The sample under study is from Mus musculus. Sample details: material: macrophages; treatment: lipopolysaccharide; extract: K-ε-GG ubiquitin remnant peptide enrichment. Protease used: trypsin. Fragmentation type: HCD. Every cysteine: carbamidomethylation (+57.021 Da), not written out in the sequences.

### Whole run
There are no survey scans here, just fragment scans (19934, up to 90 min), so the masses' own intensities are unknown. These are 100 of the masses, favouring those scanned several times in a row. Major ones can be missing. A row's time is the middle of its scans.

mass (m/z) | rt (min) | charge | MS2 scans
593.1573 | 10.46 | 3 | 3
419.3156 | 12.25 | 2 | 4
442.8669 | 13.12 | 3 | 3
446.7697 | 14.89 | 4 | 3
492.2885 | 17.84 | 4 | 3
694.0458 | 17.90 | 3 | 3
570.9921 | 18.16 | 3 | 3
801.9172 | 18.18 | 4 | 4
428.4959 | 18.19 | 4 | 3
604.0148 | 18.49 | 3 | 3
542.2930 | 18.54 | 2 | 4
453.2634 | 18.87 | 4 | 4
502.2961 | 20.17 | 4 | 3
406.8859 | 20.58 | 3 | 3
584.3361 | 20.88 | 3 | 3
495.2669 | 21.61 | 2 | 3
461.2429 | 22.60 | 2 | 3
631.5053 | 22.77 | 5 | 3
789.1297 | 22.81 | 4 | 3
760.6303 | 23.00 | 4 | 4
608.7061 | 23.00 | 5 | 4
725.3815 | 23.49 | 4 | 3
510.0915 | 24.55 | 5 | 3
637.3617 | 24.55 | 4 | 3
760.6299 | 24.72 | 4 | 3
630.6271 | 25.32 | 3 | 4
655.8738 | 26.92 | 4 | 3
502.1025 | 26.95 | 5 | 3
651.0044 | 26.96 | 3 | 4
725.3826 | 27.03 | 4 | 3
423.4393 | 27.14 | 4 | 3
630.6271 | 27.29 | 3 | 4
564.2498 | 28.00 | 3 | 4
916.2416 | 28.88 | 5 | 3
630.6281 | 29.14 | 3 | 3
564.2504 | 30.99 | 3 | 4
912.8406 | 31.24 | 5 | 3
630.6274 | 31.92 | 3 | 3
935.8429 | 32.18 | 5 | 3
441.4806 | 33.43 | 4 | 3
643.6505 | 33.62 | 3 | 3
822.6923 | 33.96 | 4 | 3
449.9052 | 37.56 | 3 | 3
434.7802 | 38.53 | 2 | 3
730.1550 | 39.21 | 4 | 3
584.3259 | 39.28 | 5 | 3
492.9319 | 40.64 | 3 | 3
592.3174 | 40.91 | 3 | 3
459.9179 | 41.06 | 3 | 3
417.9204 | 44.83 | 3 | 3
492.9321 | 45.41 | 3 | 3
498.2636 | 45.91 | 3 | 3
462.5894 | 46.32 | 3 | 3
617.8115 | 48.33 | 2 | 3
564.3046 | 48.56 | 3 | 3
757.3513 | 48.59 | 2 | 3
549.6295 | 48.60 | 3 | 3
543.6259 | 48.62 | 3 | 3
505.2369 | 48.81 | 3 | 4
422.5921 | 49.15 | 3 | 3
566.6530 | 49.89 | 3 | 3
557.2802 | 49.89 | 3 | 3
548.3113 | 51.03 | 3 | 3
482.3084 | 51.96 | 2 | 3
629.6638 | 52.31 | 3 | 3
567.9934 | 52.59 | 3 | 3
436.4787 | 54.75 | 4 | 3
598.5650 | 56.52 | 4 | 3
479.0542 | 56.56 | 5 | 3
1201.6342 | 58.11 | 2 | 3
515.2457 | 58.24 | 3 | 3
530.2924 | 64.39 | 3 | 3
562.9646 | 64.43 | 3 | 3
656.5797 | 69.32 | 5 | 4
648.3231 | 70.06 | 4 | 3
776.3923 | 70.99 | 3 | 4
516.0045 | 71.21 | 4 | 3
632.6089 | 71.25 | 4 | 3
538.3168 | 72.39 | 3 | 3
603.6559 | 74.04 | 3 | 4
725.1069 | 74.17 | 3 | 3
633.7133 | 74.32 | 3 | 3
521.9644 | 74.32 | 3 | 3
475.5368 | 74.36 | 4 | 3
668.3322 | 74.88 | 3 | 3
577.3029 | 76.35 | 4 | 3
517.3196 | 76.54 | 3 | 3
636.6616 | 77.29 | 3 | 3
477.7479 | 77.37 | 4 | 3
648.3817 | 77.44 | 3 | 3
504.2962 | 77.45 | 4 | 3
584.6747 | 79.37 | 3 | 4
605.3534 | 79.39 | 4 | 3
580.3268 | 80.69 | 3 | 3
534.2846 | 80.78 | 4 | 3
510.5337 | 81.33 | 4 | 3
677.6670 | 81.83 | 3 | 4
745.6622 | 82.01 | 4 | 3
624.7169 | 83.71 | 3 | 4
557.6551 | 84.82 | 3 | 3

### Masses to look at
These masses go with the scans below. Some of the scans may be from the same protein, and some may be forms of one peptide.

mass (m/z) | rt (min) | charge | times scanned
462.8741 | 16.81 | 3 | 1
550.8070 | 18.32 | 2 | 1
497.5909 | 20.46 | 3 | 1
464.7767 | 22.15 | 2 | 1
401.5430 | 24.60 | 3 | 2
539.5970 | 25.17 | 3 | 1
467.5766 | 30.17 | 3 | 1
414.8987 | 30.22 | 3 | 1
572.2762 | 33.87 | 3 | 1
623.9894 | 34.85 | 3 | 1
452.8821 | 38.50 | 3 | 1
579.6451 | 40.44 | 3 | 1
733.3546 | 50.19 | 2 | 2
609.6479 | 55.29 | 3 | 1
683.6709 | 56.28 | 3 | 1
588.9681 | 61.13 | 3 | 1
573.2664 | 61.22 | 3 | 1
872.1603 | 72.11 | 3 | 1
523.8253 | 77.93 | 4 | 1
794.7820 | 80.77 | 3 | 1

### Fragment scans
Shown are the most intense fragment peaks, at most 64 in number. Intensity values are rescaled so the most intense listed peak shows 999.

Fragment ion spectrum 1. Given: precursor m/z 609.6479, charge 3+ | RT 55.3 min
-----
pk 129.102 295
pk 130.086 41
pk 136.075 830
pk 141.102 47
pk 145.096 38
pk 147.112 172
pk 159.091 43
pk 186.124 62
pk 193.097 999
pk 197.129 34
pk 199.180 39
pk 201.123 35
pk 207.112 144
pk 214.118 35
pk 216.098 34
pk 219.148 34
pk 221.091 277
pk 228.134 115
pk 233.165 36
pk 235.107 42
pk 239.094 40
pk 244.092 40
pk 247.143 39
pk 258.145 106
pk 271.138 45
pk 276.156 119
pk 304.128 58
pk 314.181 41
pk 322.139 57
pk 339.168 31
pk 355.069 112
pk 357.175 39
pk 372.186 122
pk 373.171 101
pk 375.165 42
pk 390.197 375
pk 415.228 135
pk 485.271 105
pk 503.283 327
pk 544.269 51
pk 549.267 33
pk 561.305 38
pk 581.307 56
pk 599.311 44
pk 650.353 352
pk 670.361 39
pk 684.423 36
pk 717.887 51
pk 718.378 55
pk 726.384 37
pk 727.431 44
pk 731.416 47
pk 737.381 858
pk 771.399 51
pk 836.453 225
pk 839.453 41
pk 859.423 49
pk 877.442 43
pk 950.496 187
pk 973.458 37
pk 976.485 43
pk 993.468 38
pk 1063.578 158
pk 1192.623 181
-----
Ranking:
* GYTAK[GG]ELNVSFINEK	0.99
Protein: Choline-phosphate cytidylyltransferase A (Pcyt1a, P49586) (or a close relative)
Peak labels:
- 147.11: y1
- 276.16: y2
- 390.20: y3
- 503.28: y4
- 650.35: y5
- 737.38: y6
- 836.45: y7
- 950.50: y8
- 1063.58: y9
- 1192.62: y10
- 717.89: y11++
- 221.09: b2
- 322.14: b3
- 877.44: b7
- 129.10: y1-H2O
- 130.09: y1-NH3
- 258.15: y2-H2O
- 372.19: y3-H2O
- 373.17: y3-NH3
- 485.27: y4-H2O
- 304.13: b3-H2O
- 375.17: b4-H2O
- 859.42: b7-H2O
- 193.10: a2
- 186.12: int NV-CO
- 207.11: int SF-CO
- 214.12: int NV
- 216.10: int NE-CO
- 228.13: int LN
- 235.11: int SF
- 244.09: int NE
- 314.18: int AK[GG]
- 339.17: int ELN-H2O
- 357.18: int ELN
- 415.23: int TAK[GG]
- 544.27: int TAK[GG]E
- 599.31: int K[GG]ELN
- 136.08: imm. Y

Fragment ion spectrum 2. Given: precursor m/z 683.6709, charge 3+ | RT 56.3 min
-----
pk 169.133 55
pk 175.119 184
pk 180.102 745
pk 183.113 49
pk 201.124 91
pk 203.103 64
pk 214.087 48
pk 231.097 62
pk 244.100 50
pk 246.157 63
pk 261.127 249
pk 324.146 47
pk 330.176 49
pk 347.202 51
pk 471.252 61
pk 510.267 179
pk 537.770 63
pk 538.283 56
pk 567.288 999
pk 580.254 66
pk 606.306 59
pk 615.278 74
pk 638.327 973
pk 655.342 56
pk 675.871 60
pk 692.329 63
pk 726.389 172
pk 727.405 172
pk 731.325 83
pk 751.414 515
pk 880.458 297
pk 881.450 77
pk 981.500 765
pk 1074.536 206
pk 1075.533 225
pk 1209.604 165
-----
Ranking:
* IM[Oxidation]SSYK[GG]EVTELAGYTAR	0.99
Protein: ATP-binding cassette sub-family D member 1 (Abcd1, P48410)
Peak labels:
- 175.12: y1
- 246.16: y2
- 347.20: y3
- 510.27: y4
- 567.29: y5
- 638.33: y6
- 751.41: y7
- 880.46: y8
- 981.50: y9
- 1209.60: y11
- 261.13: b2
- 330.18: y3-NH3
- 183.11: int VT-H2O
- 201.12: int VT
- 203.10: int TE-CO
- 231.10: int TE

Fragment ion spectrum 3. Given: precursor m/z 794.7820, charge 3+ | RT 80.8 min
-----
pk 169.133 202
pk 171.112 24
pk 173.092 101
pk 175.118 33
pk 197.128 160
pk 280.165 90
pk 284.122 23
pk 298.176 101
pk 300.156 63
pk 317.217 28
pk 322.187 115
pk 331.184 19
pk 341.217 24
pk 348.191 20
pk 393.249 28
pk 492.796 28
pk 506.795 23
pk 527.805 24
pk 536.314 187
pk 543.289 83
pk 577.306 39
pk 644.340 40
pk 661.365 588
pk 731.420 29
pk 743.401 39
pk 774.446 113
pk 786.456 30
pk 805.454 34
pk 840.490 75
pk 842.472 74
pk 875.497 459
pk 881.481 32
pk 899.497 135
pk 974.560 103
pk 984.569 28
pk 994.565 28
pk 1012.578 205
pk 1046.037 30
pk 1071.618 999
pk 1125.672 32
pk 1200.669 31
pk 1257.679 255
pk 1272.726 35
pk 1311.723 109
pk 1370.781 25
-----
Ranking:
* TAAGK[GG]TVVGILGEPVTLPLEFR	0.99
Protein: T-lymphocyte surface antigen Ly-9 (Ly9, Q01965)
Peak labels:
- 175.12: y1
- 322.19: y2
- 661.37: y5
- 331.18: y5++
- 774.45: y6
- 875.50: y7
- 974.56: y8
- 1071.62: y9
- 536.31: y9++
- 1200.67: y10
- 1257.68: y11
- 1370.78: y12
- 173.09: b2
- 543.29: b5
- 644.34: b6
- 743.40: b7
- 842.47: b8
- 899.50: b9
- 1012.58: b10
- 506.80: b10++
- 1125.67: b11
- 1311.72: b13
- 527.81: y9-NH3++
- 881.48: b9-H2O
- 994.57: b10-H2O
- 169.13: int PV-CO
- 171.11: int GI
- 197.13: int PV
- 280.17: int PVT-H2O
- 284.12: int GEP
- 298.18: int PVT
- 300.16: int LGE
- 341.22: int GILG

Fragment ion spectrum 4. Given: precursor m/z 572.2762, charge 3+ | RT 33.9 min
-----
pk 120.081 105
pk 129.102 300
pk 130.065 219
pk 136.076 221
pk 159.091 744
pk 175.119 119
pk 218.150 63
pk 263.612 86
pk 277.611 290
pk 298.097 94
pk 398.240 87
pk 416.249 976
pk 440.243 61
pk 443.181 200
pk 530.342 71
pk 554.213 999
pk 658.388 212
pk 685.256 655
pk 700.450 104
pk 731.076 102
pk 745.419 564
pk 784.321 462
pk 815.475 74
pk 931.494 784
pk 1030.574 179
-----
Ranking:
* HCQQMVWSK[GG]PTAK	0.99
Protein: Prosaposin (Psap, Q61207)
Peak labels:
- 218.15: y2
- 416.25: y4
- 658.39: y5
- 745.42: y6
- 931.49: y7
- 1030.57: y8
- 298.10: b2
- 554.21: b4
- 277.61: b4++
- 685.26: b5
- 784.32: b6
- 129.10: y1-H2O
- 398.24: y4-H2O
- 159.09: imm. W

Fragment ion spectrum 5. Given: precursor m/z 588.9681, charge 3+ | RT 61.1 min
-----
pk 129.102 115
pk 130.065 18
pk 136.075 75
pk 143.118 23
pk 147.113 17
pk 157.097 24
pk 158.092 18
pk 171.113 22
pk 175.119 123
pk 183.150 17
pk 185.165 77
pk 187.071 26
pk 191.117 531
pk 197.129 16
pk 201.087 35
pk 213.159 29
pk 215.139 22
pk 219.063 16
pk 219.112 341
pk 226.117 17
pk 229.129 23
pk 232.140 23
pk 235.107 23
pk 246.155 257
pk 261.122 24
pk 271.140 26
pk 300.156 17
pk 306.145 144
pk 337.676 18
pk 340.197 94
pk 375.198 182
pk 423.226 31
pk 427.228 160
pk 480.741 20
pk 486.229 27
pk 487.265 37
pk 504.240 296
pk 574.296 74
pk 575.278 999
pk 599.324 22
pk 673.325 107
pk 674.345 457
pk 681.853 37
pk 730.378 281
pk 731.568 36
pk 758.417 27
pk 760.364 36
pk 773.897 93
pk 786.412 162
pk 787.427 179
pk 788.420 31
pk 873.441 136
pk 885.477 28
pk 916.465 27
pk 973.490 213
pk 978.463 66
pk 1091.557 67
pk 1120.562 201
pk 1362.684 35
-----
Ranking:
* AFSPK[GG]FGELVAEEAR	0.99
Protein: ATP-binding cassette sub-family D member 1 (Abcd1, P48410)
Peak labels:
- 175.12: y1
- 246.16: y2
- 375.20: y3
- 504.24: y4
- 575.28: y5
- 674.35: y6
- 337.68: y6++
- 787.43: y7
- 916.47: y8
- 973.49: y9
- 1120.56: y10
- 1362.68: y11
- 681.85: y11++
- 730.38: y12++
- 773.90: y13++
- 219.11: b2
- 306.15: b3
- 978.46: b8
- 1091.56: b9
- 760.36: b13++
- 158.09: y1-NH3
- 229.13: y2-NH3
- 486.23: y4-H2O
- 191.12: a2
- 143.12: int VA-CO
- 171.11: int VA
- 185.17: int LV-CO
- 187.07: int GE
- 201.09: int AE
- 213.16: int LV
- 235.11: int FS
- 300.16: int GEL
- 340.20: int PK[GG]
- 427.23: int SPK[GG]
- 487.27: int PK[GG]F
- 574.30: int FSPK[GG]
- 673.33: int PK[GG]FGE
- 786.41: int PK[GG]FGEL

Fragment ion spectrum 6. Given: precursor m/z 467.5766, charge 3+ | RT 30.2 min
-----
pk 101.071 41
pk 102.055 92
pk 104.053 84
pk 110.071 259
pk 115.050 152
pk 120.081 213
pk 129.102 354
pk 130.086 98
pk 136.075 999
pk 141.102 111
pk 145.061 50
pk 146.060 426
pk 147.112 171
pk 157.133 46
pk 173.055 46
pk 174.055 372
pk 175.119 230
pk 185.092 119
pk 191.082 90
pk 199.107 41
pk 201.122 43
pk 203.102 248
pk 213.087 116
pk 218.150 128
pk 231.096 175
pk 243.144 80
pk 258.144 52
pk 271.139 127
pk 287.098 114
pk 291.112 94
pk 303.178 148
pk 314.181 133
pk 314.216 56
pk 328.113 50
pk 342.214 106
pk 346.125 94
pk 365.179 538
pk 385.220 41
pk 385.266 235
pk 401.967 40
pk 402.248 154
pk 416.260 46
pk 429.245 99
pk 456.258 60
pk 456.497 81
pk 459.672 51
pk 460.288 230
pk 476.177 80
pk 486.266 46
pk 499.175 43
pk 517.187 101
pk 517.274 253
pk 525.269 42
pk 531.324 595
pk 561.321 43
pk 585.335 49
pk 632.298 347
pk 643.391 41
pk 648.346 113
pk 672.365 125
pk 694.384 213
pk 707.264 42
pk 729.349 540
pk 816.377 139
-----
Ranking:
* SGVK[GG]VSPDDVQR	0.99
Protein: Interferon-induced, double-stranded RNA-activated protein kinase (Eif2ak2, Q03963)
Peak labels:
- 175.12: y1
- 303.18: y2
- 402.25: y3
- 517.27: y4
- 632.30: y5
- 729.35: y6
- 365.18: y6++
- 816.38: y7
- 145.06: b2
- 486.27: b4
- 585.34: b5
- 672.37: b6
- 648.35: y11-H2O++
- 328.11: int PDD
- 429.25: int K[GG]VS
- 101.07: imm. Q

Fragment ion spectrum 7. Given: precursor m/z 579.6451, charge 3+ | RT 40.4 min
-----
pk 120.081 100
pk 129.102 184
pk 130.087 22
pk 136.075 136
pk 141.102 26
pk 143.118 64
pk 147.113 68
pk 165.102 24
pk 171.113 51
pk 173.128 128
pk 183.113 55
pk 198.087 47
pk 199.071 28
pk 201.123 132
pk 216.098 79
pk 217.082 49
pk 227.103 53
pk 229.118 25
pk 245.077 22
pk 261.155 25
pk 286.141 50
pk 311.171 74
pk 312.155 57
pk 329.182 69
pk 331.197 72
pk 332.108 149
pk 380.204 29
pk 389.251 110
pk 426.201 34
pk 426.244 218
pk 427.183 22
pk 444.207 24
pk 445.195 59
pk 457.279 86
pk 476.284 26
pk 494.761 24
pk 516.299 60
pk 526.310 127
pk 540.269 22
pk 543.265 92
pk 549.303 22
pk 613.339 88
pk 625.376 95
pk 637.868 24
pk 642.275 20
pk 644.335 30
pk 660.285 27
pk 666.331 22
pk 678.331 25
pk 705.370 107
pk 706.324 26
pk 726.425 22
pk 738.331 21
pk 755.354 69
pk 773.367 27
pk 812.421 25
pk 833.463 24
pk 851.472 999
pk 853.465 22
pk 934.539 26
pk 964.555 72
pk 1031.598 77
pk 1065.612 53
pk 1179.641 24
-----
Ranking:
* LSEDLNTIPEVHK[GG]K	0.99
Protein: Antizyme inhibitor 1 (Azin1, O35484)
Peak labels:
- 147.11: y1
- 389.25: y2
- 526.31: y3
- 625.38: y4
- 851.47: y6
- 426.24: y6++
- 964.56: y7
- 1065.61: y8
- 1179.64: y9
- 812.42: y13++
- 201.12: b2
- 445.20: b4
- 773.37: b7
- 129.10: y1-H2O
- 130.09: y1-NH3
- 833.46: y6-H2O
- 637.87: y10-H2O++
- 183.11: b2-H2O
- 312.16: b3-H2O
- 427.18: b4-H2O
- 540.27: b5-H2O
- 755.35: b7-H2O
- 666.33: b12-NH3++
- 173.13: a2
- 198.09: int NT-H2O
- 199.07: int SE-H2O
- 216.10: int NT
- 217.08: int SE
- 227.10: int PE
- 229.12: int DL
- 245.08: int ED
- 311.17: int LNT-H2O
- 329.18: int LNT
- 332.11: int SED
- 380.20: int HK[GG]
- 444.21: int DLNT
- 705.37: int PEVHK[GG]

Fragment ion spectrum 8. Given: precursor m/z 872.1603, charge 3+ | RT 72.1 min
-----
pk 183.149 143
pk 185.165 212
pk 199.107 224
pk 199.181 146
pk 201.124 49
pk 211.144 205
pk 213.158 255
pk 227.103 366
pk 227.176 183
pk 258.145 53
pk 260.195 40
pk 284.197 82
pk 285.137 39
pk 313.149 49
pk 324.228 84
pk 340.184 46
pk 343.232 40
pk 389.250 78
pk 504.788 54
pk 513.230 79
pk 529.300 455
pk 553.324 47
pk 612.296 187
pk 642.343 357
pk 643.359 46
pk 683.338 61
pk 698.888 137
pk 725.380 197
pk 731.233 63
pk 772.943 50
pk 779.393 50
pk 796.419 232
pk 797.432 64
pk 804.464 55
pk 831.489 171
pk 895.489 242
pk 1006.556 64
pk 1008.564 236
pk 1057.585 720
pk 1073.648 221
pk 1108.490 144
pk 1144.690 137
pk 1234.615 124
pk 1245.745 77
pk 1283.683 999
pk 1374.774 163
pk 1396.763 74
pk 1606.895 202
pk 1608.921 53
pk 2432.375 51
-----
Ranking:
* VIAPTNAEVLPILPEPESLELK[GG]K	0.80
* VIAPTNAEVLPILPEPESLELKK[GG]	0.10
The site of the modification is ambiguous.
Protein: MAP kinase-activating death domain protein (Madd, Q80U28)
Peak labels, assuming the first:
- 389.25: y2
- 831.49: y6
- 1057.59: y8
- 529.30: y8++
- 1283.68: y10
- 642.34: y10++
- 1396.76: y11
- 698.89: y11++
- 1606.90: y13
- 213.16: b2
- 284.20: b3
- 796.42: b8
- 895.49: b9
- 1008.56: b10
- 779.39: b8-NH3
- 185.17: a2
- 183.15: int LP-CO
- 199.11: int PT
- 199.18: int IL-CO
- 201.12: int SL
- 211.14: int LP
- 227.10: int PE
- 227.18: int IL
- 313.15: int PTN
- 324.23: int LPI
- 340.18: int LPE
- 513.23: int PTNAE
- 612.30: int PTNAEV

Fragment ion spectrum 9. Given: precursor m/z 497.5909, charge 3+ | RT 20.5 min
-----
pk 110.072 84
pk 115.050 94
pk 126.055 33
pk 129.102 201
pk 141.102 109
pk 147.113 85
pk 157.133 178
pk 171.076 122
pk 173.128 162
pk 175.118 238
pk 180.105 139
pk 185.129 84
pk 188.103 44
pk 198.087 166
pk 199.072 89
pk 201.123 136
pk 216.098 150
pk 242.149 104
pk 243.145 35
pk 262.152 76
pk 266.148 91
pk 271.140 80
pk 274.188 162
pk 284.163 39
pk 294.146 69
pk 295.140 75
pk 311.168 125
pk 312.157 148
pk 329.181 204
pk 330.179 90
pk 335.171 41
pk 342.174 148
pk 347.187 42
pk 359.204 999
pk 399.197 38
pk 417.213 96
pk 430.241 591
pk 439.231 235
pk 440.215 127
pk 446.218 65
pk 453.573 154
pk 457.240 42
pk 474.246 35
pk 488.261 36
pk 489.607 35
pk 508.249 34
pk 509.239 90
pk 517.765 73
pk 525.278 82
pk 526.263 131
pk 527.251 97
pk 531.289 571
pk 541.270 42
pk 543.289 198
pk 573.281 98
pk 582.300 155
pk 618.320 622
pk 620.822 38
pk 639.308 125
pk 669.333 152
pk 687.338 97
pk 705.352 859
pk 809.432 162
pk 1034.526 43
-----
Ranking:
* QSLQSK[GG]SSTAPSR	0.99
Protein: Ubiquitin carboxyl-terminal hydrolase 4 (Usp4, P35123)
Peak labels:
- 175.12: y1
- 262.15: y2
- 359.20: y3
- 180.11: y3++
- 430.24: y4
- 531.29: y5
- 266.15: y5++
- 618.32: y6
- 705.35: y7
- 474.25: y8++
- 1034.53: y9
- 517.77: y9++
- 216.10: b2
- 329.18: b3
- 457.24: b4
- 342.17: y3-NH3
- 687.34: y7-H2O
- 573.28: y10-NH3++
- 198.09: b2-H2O
- 199.07: b2-NH3
- 311.17: b3-H2O
- 312.16: b3-NH3
- 439.23: b4-H2O
- 440.22: b4-NH3
- 526.26: b5-H2O
- 527.25: b5-NH3
- 188.10: a2
- 173.13: int SL-CO
- 201.12: int SL
- 242.15: int LQ
- 330.18: int SK[GG]

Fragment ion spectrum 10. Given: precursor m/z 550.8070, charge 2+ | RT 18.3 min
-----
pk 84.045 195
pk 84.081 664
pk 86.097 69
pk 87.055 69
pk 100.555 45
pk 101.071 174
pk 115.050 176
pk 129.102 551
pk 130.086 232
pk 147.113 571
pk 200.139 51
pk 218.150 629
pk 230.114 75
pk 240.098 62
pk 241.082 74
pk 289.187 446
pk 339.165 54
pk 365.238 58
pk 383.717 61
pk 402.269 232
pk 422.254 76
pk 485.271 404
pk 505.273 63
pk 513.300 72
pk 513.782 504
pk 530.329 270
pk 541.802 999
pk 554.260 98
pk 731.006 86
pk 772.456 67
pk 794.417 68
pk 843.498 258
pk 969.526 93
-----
Ranking:
* QEAK[GG]QLAAK	0.99
Protein: Interferon-induced, double-stranded RNA-activated protein kinase (Eif2ak2, Q03963)
Peak labels:
- 147.11: y1
- 218.15: y2
- 289.19: y3
- 402.27: y4
- 530.33: y5
- 772.46: y6
- 843.50: y7
- 422.25: y7++
- 129.10: y1-H2O
- 130.09: y1-NH3
- 200.14: y2-H2O
- 513.30: y5-NH3
- 240.10: b2-H2O
- 241.08: b2-NH3
- 554.26: b4-NH3
- 794.42: b6-H2O
- 101.07: a1
- 230.11: a2
- 541.80: precursor-H2O++
- 84.05: imm. E-H2O
- 84.08: imm. K-NH3
- 86.10: imm. L/I

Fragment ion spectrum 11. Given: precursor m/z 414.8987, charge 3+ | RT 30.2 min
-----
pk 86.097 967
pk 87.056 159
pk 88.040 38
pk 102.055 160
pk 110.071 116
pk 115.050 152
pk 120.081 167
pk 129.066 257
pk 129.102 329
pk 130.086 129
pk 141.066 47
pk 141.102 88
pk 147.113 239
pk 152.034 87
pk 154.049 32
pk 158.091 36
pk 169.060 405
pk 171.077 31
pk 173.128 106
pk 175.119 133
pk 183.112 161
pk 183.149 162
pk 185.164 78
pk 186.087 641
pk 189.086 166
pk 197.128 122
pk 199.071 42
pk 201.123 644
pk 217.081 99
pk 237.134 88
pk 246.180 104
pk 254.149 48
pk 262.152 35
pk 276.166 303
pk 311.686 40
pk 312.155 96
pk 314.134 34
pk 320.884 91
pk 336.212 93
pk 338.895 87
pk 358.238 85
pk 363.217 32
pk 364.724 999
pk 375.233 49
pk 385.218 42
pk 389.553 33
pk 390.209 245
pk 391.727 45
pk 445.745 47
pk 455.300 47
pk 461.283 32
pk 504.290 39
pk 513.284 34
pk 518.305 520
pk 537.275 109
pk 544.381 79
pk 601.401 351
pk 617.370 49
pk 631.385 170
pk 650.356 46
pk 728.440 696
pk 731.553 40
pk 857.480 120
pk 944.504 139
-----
Ranking:
* GQISEPLK[GG]TR	0.99
Protein: Hexokinase-1 (Hk1, P17710)
Peak labels:
- 175.12: y1
- 276.17: y2
- 518.31: y3
- 631.39: y4
- 728.44: y5
- 364.72: y5++
- 857.48: y6
- 944.50: y7
- 186.09: b2
- 169.06: b2-NH3
- 158.09: a2
- 173.13: int IS-CO
- 183.11: int IS-H2O
- 189.09: int SE-CO
- 199.07: int SE-H2O
- 201.12: int IS
- 217.08: int SE
- 314.13: int SEP
- 86.10: imm. L/I
- 102.06: imm. E

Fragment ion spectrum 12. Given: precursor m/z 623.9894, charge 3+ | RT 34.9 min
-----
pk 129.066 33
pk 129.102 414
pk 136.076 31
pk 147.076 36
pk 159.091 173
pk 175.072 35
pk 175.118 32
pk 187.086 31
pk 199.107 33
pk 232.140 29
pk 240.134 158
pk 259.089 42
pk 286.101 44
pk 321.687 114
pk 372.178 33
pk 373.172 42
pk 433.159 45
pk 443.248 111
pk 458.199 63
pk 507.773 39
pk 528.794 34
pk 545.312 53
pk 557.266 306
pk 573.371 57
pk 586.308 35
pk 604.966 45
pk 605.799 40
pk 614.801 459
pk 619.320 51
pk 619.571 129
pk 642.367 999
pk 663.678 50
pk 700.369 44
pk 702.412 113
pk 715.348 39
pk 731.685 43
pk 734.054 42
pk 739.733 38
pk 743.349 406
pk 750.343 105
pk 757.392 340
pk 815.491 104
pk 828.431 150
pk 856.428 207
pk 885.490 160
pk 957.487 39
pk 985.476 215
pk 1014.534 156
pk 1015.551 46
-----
Ranking:
* RGDEVWIEKDPAK[GG]GR	0.99
Protein: Complement C1q subcomponent subunit A (C1qa, P98086)
Peak labels:
- 175.12: y1
- 232.14: y2
- 545.31: y4
- 642.37: y5
- 321.69: y5++
- 757.39: y6
- 885.49: y7
- 443.25: y7++
- 1014.53: y8
- 507.77: y8++
- 458.20: b4
- 557.27: b5
- 743.35: b6
- 372.18: b6++
- 856.43: b7
- 985.48: b8
- 614.80: b10++
- 605.80: b10-H2O++
- 715.35: a6
- 828.43: a7
- 373.17: int EKD
- 159.09: imm. W

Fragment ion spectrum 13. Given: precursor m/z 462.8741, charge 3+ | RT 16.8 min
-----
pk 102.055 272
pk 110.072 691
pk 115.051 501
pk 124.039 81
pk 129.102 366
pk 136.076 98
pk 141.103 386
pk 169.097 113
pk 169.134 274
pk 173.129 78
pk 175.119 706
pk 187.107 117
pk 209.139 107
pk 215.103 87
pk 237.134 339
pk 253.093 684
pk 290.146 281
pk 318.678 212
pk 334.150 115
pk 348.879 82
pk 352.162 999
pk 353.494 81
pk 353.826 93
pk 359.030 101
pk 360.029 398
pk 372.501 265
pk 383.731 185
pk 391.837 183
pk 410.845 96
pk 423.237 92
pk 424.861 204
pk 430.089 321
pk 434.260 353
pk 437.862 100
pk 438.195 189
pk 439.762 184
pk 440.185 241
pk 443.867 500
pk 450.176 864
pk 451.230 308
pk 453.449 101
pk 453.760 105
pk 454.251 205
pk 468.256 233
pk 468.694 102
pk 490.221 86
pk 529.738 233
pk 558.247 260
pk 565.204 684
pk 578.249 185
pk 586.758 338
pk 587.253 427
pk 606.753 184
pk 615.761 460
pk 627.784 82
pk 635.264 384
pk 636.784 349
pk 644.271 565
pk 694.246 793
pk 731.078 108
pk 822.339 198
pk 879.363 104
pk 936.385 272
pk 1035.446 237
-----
Ranking:
* VDHVK[GG]EDCDR	0.99
Protein: Prosaposin (Psap, Q61207)
Peak labels:
- 175.12: y1
- 290.15: y2
- 450.18: y3
- 565.20: y4
- 694.25: y5
- 936.39: y6
- 468.69: y6++
- 1035.45: y7
- 586.76: y8++
- 644.27: y9++
- 215.10: b2
- 352.16: b3
- 451.23: b4
- 606.75: b9++
- 578.25: y8-NH3++
- 635.26: y9-H2O++
- 334.15: b3-H2O
- 187.11: a2
- 423.24: a4
- 209.14: int HV-CO
- 237.13: int HV
- 253.09: int DH
- 102.06: imm. E
- 110.07: imm. H

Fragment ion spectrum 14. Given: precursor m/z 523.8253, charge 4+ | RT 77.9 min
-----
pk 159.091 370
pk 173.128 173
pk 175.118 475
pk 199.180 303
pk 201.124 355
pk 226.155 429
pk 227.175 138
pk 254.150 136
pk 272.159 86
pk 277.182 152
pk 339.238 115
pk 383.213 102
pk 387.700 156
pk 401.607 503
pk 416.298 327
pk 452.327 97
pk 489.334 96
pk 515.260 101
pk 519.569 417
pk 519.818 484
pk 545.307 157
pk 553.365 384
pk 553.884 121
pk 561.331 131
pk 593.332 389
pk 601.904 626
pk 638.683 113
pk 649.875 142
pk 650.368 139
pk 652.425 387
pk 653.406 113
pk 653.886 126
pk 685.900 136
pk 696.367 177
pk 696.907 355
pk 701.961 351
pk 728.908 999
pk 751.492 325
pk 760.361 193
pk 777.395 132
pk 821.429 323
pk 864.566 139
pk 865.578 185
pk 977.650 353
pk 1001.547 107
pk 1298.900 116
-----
Ranking:
* KFDLWSLPKILVVHLKR	0.99
Protein: Ubiquitin carboxyl-terminal hydrolase 4 (Usp4, P35123)
Peak labels:
- 175.12: y1
- 416.30: y3
- 553.37: y4
- 277.18: y4++
- 652.43: y5
- 751.49: y6
- 864.57: y7
- 977.65: y8
- 489.33: y8++
- 601.90: y10++
- 401.61: y10+++
- 701.96: y12++
- 777.40: b6
- 760.36: b6-NH3
- 519.57: precursor-NH3++++
- 173.13: int SL-CO
- 199.18: int IL-CO
- 201.12: int SL
- 226.16: int PK
- 227.18: int IL
- 339.24: int LPK
- 159.09: imm. W
- 519.82: precursor-NH3++++ isotope

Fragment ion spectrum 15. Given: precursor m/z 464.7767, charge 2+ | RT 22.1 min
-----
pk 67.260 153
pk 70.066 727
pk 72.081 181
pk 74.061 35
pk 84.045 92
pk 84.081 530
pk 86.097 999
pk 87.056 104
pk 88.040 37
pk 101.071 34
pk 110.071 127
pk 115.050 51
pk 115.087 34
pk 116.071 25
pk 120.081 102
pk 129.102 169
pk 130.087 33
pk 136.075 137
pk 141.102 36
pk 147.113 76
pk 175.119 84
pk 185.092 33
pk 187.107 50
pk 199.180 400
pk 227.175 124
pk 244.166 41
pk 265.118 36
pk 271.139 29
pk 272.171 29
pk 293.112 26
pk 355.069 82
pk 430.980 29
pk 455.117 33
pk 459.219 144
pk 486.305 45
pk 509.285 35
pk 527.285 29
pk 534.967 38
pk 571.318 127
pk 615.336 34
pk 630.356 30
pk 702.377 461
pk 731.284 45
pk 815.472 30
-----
Ranking:
* LLSEK[GG]PK	0.95
Protein: Interferon-induced, double-stranded RNA-activated protein kinase (Eif2ak2, Q03963) (or a close relative)
Peak labels:
- 147.11: y1
- 244.17: y2
- 486.31: y3
- 615.34: y4
- 702.38: y5
- 815.47: y6
- 227.18: b2
- 129.10: y1-H2O
- 130.09: y1-NH3
- 199.18: a2
- 459.22: int SEK[GG]
- 70.07: imm. P
- 84.05: imm. E-H2O
- 84.08: imm. K-NH3
- 86.10: imm. L/I

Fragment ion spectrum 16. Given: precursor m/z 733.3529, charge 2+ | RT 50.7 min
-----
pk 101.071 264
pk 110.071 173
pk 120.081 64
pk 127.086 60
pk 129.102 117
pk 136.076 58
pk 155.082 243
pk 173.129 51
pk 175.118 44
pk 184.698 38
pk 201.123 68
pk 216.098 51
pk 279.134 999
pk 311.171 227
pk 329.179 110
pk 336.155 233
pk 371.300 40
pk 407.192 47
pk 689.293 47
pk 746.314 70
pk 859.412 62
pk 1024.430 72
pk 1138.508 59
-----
Ranking:
* ISQLK[GG]MEDAGPY	0.99
Protein: T-lymphocyte surface antigen Ly-9 (Ly9, Q01965)
Peak labels:
- 279.13: y2
- 336.16: y3
- 407.19: y4
- 1024.43: y8
- 201.12: b2
- 329.18: b3
- 311.17: b3-H2O
- 173.13: a2
- 127.09: int GP-CO
- 155.08: int GP
- 216.10: int SQ
- 101.07: imm. Q
- 136.08: imm. Y

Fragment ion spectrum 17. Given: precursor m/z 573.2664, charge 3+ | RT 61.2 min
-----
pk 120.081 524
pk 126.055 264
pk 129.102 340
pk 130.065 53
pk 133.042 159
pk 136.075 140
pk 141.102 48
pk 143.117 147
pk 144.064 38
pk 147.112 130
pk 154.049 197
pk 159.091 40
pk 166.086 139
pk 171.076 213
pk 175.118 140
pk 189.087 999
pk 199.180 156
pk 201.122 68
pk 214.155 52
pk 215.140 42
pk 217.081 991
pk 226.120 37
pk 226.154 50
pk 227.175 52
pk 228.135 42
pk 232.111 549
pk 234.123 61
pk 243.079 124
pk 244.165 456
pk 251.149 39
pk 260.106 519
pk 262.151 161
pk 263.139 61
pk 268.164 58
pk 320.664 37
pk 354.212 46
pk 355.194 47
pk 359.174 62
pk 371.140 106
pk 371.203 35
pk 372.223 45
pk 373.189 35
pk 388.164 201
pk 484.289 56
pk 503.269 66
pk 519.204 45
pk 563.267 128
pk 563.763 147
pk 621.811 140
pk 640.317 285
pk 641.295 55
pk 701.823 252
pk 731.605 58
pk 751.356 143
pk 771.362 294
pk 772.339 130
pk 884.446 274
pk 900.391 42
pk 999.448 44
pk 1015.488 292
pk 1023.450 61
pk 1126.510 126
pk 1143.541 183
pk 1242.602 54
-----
Ranking:
* SEVCVQMLMHMQPK	0.99
Protein: a variant or close relative of Prosaposin (Psap, Q61207)
Peak labels:
- 147.11: y1
- 244.17: y2
- 372.22: y3
- 503.27: y4
- 640.32: y5
- 320.66: y5++
- 771.36: y6
- 884.45: y7
- 1015.49: y8
- 1143.54: y9
- 1242.60: y10
- 621.81: y10++
- 701.82: y11++
- 751.36: y12++
- 217.08: b2
- 129.10: y1-H2O
- 226.15: y2-H2O
- 354.21: y3-H2O
- 355.19: y3-NH3
- 1126.51: y9-NH3
- 563.76: y9-NH3++
- 189.09: a2
- 226.12: int QP
- 228.14: int VQ
- 232.11: int VC-CO
- 260.11: int VC
- 359.17: int VCV
- 373.19: int QML
- 388.16: int CVQ
- 519.20: int CVQM
- 133.04: imm. C(cam)

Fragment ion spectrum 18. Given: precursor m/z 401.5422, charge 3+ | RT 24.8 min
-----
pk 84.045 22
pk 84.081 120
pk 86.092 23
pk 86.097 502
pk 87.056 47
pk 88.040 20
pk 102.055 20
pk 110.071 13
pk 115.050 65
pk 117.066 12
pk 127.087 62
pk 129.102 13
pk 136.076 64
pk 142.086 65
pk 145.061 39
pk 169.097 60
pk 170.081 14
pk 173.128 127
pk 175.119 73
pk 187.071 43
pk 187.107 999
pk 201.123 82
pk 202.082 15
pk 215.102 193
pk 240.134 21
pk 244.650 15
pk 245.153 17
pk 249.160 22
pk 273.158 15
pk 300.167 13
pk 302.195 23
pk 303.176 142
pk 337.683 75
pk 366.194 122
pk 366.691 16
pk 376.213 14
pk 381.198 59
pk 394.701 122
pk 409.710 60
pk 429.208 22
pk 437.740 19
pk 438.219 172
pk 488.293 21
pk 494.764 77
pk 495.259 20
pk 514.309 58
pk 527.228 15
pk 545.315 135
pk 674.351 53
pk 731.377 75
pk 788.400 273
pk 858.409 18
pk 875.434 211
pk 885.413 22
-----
Ranking:
* DVLSGGEK[GG]QR	0.99
Protein: ATP-binding cassette sub-family D member 1 (Abcd1, P48410) (or a close relative)
Peak labels:
- 175.12: y1
- 303.18: y2
- 545.32: y3
- 273.16: y3++
- 674.35: y4
- 337.68: y4++
- 731.38: y5
- 366.19: y5++
- 788.40: y6
- 394.70: y6++
- 875.43: y7
- 438.22: y7++
- 494.76: y8++
- 215.10: b2
- 858.41: y7-NH3
- 429.21: y7-H2O++
- 88.04: a1
- 187.11: a2
- 87.06: int GG-CO
- 115.05: int GG
- 117.07: int SG-CO
- 145.06: int SG
- 173.13: int LS-CO
- 187.07: int GE
- 201.12: int LS
- 202.08: int SGG
- 84.05: imm. E-H2O
- 86.10: imm. L/I
- 102.06: imm. E

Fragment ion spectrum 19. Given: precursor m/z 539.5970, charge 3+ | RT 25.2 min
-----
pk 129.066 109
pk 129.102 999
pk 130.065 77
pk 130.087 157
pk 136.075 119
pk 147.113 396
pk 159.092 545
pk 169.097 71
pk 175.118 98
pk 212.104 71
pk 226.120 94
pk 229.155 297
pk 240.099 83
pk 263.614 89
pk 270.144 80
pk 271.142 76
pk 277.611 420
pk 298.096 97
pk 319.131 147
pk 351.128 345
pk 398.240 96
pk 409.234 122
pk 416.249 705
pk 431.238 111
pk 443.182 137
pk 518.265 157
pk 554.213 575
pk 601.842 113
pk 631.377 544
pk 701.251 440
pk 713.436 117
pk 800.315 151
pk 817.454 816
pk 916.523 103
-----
Relative to scan 4, the neutral mass is about 98.04 Da lighter. Recurring here: scan 4's b2, b4, b4++ and y4.
Ranking:
* HCQQM[Oxidation]VWSKPTAK	0.90
Protein: Prosaposin (Psap, Q61207)
Peak labels:
- 147.11: y1
- 416.25: y4
- 631.38: y6
- 817.45: y7
- 409.23: y7++
- 916.52: y8
- 298.10: b2
- 554.21: b4
- 277.61: b4++
- 701.25: b5
- 351.13: b5++
- 800.32: b6
- 129.10: y1-H2O
- 130.09: y1-NH3
- 398.24: y4-H2O
- 270.14: int PTA
- 159.09: imm. W

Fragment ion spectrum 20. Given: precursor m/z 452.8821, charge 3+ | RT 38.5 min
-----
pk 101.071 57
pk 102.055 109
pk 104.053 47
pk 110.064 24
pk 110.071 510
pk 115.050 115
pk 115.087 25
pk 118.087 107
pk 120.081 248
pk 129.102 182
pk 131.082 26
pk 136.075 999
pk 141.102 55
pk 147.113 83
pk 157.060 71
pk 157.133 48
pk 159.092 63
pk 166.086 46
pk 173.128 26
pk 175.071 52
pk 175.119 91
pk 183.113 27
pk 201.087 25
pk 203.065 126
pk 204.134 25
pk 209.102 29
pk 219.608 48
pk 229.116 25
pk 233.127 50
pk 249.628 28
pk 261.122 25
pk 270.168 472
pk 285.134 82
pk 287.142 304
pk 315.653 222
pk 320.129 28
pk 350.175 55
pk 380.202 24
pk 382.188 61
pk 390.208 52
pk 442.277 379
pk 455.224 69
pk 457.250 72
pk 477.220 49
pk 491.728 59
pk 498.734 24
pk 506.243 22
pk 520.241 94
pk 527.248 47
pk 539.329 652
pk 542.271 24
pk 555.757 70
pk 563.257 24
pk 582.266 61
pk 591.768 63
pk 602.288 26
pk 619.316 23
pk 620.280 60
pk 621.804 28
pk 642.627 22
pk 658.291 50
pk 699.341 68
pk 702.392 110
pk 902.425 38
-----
Ranking:
* HK[GG]DYPFHAEV	0.99
Protein: Aldo-keto reductase family 1 member B1 (Akr1b1, P45376)
Peak labels:
- 118.09: y1
- 455.22: y4
- 602.29: y5
- 699.34: y6
- 350.18: y6++
- 380.20: b2
- 658.29: b4
- 902.43: b6
- 520.24: b7++
- 555.76: b8++
- 620.28: b9++
- 229.12: y2-H2O
- 477.22: b3-H2O
- 382.19: int PFH
- 582.27: int PFHAE
- 102.06: imm. E
- 110.07: imm. H
- 120.08: imm. F
- 136.08: imm. Y

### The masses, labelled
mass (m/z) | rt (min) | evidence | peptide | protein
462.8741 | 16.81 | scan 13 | VDHVK[GG]EDCDR | Psap
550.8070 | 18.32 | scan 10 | QEAK[GG]QLAAK | Eif2ak2
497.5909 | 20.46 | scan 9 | QSLQSK[GG]SSTAPSR | Usp4
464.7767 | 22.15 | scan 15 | LLSEK[GG]PK | Eif2ak2 (or a close relative)
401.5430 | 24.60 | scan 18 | DVLSGGEK[GG]QR | Abcd1 (or a close relative)
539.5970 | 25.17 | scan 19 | HCQQM[Oxidation]VWSKPTAK | Psap
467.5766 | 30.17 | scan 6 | SGVK[GG]VSPDDVQR | Eif2ak2
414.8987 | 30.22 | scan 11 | GQISEPLK[GG]TR | Hk1
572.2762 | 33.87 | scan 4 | HCQQMVWSK[GG]PTAK | Psap
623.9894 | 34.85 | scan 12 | RGDEVWIEKDPAK[GG]GR | C1qa
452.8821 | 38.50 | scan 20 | HK[GG]DYPFHAEV | Akr1b1
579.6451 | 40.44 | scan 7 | LSEDLNTIPEVHK[GG]K | Azin1
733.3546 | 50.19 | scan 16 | ISQLK[GG]MEDAGPY | Ly9
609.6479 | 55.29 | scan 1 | GYTAK[GG]ELNVSFINEK | Pcyt1a (or a close relative)
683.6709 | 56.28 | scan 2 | IM[Oxidation]SSYK[GG]EVTELAGYTAR | Abcd1
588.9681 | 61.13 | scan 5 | AFSPK[GG]FGELVAEEAR | Abcd1
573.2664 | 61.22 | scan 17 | SEVCVQMLMHMQPK | a variant or close relative of Psap
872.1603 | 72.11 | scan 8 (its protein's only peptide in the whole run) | VIAPTNAEVLPILPEPESLELK[GG]K (site uncertain) | Madd (rests on one peptide)
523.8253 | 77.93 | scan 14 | KFDLWSLPKILVVHLKR | Usp4
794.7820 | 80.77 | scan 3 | TAAGK[GG]TVVGILGEPVTLPLEFR | Ly9

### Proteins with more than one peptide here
- Scans 2, 5 and 18: 3 peptides of ATP-binding cassette sub-family D member 1 (Abcd1, P48410). These scans cover residues 260-274, 402-418 and 603-612 of its 736 residues. 1 of the peptides could also come from a close relative.
- Scans 3 and 16: 2 peptides of T-lymphocyte surface antigen Ly-9 (Ly9, Q01965). These scans cover residues 250-271 and 323-334 of its 654 residues.
- Scans 4, 13, 17 and 19: 3 peptides of Prosaposin (Psap, Q61207) or of its close relatives.
- Scans 6, 10 and 15: 3 peptides of Interferon-induced, double-stranded RNA-activated protein kinase (Eif2ak2, Q03963). These scans cover residues 146-154, 218-229 and 482-488 of its 515 residues. 1 of the peptides could also come from a close relative.
- Scans 9 and 14: 2 peptides of Ubiquitin carboxyl-terminal hydrolase 4 (Usp4, P35123). These scans cover residues 227-239 and 810-826 of its 962 residues.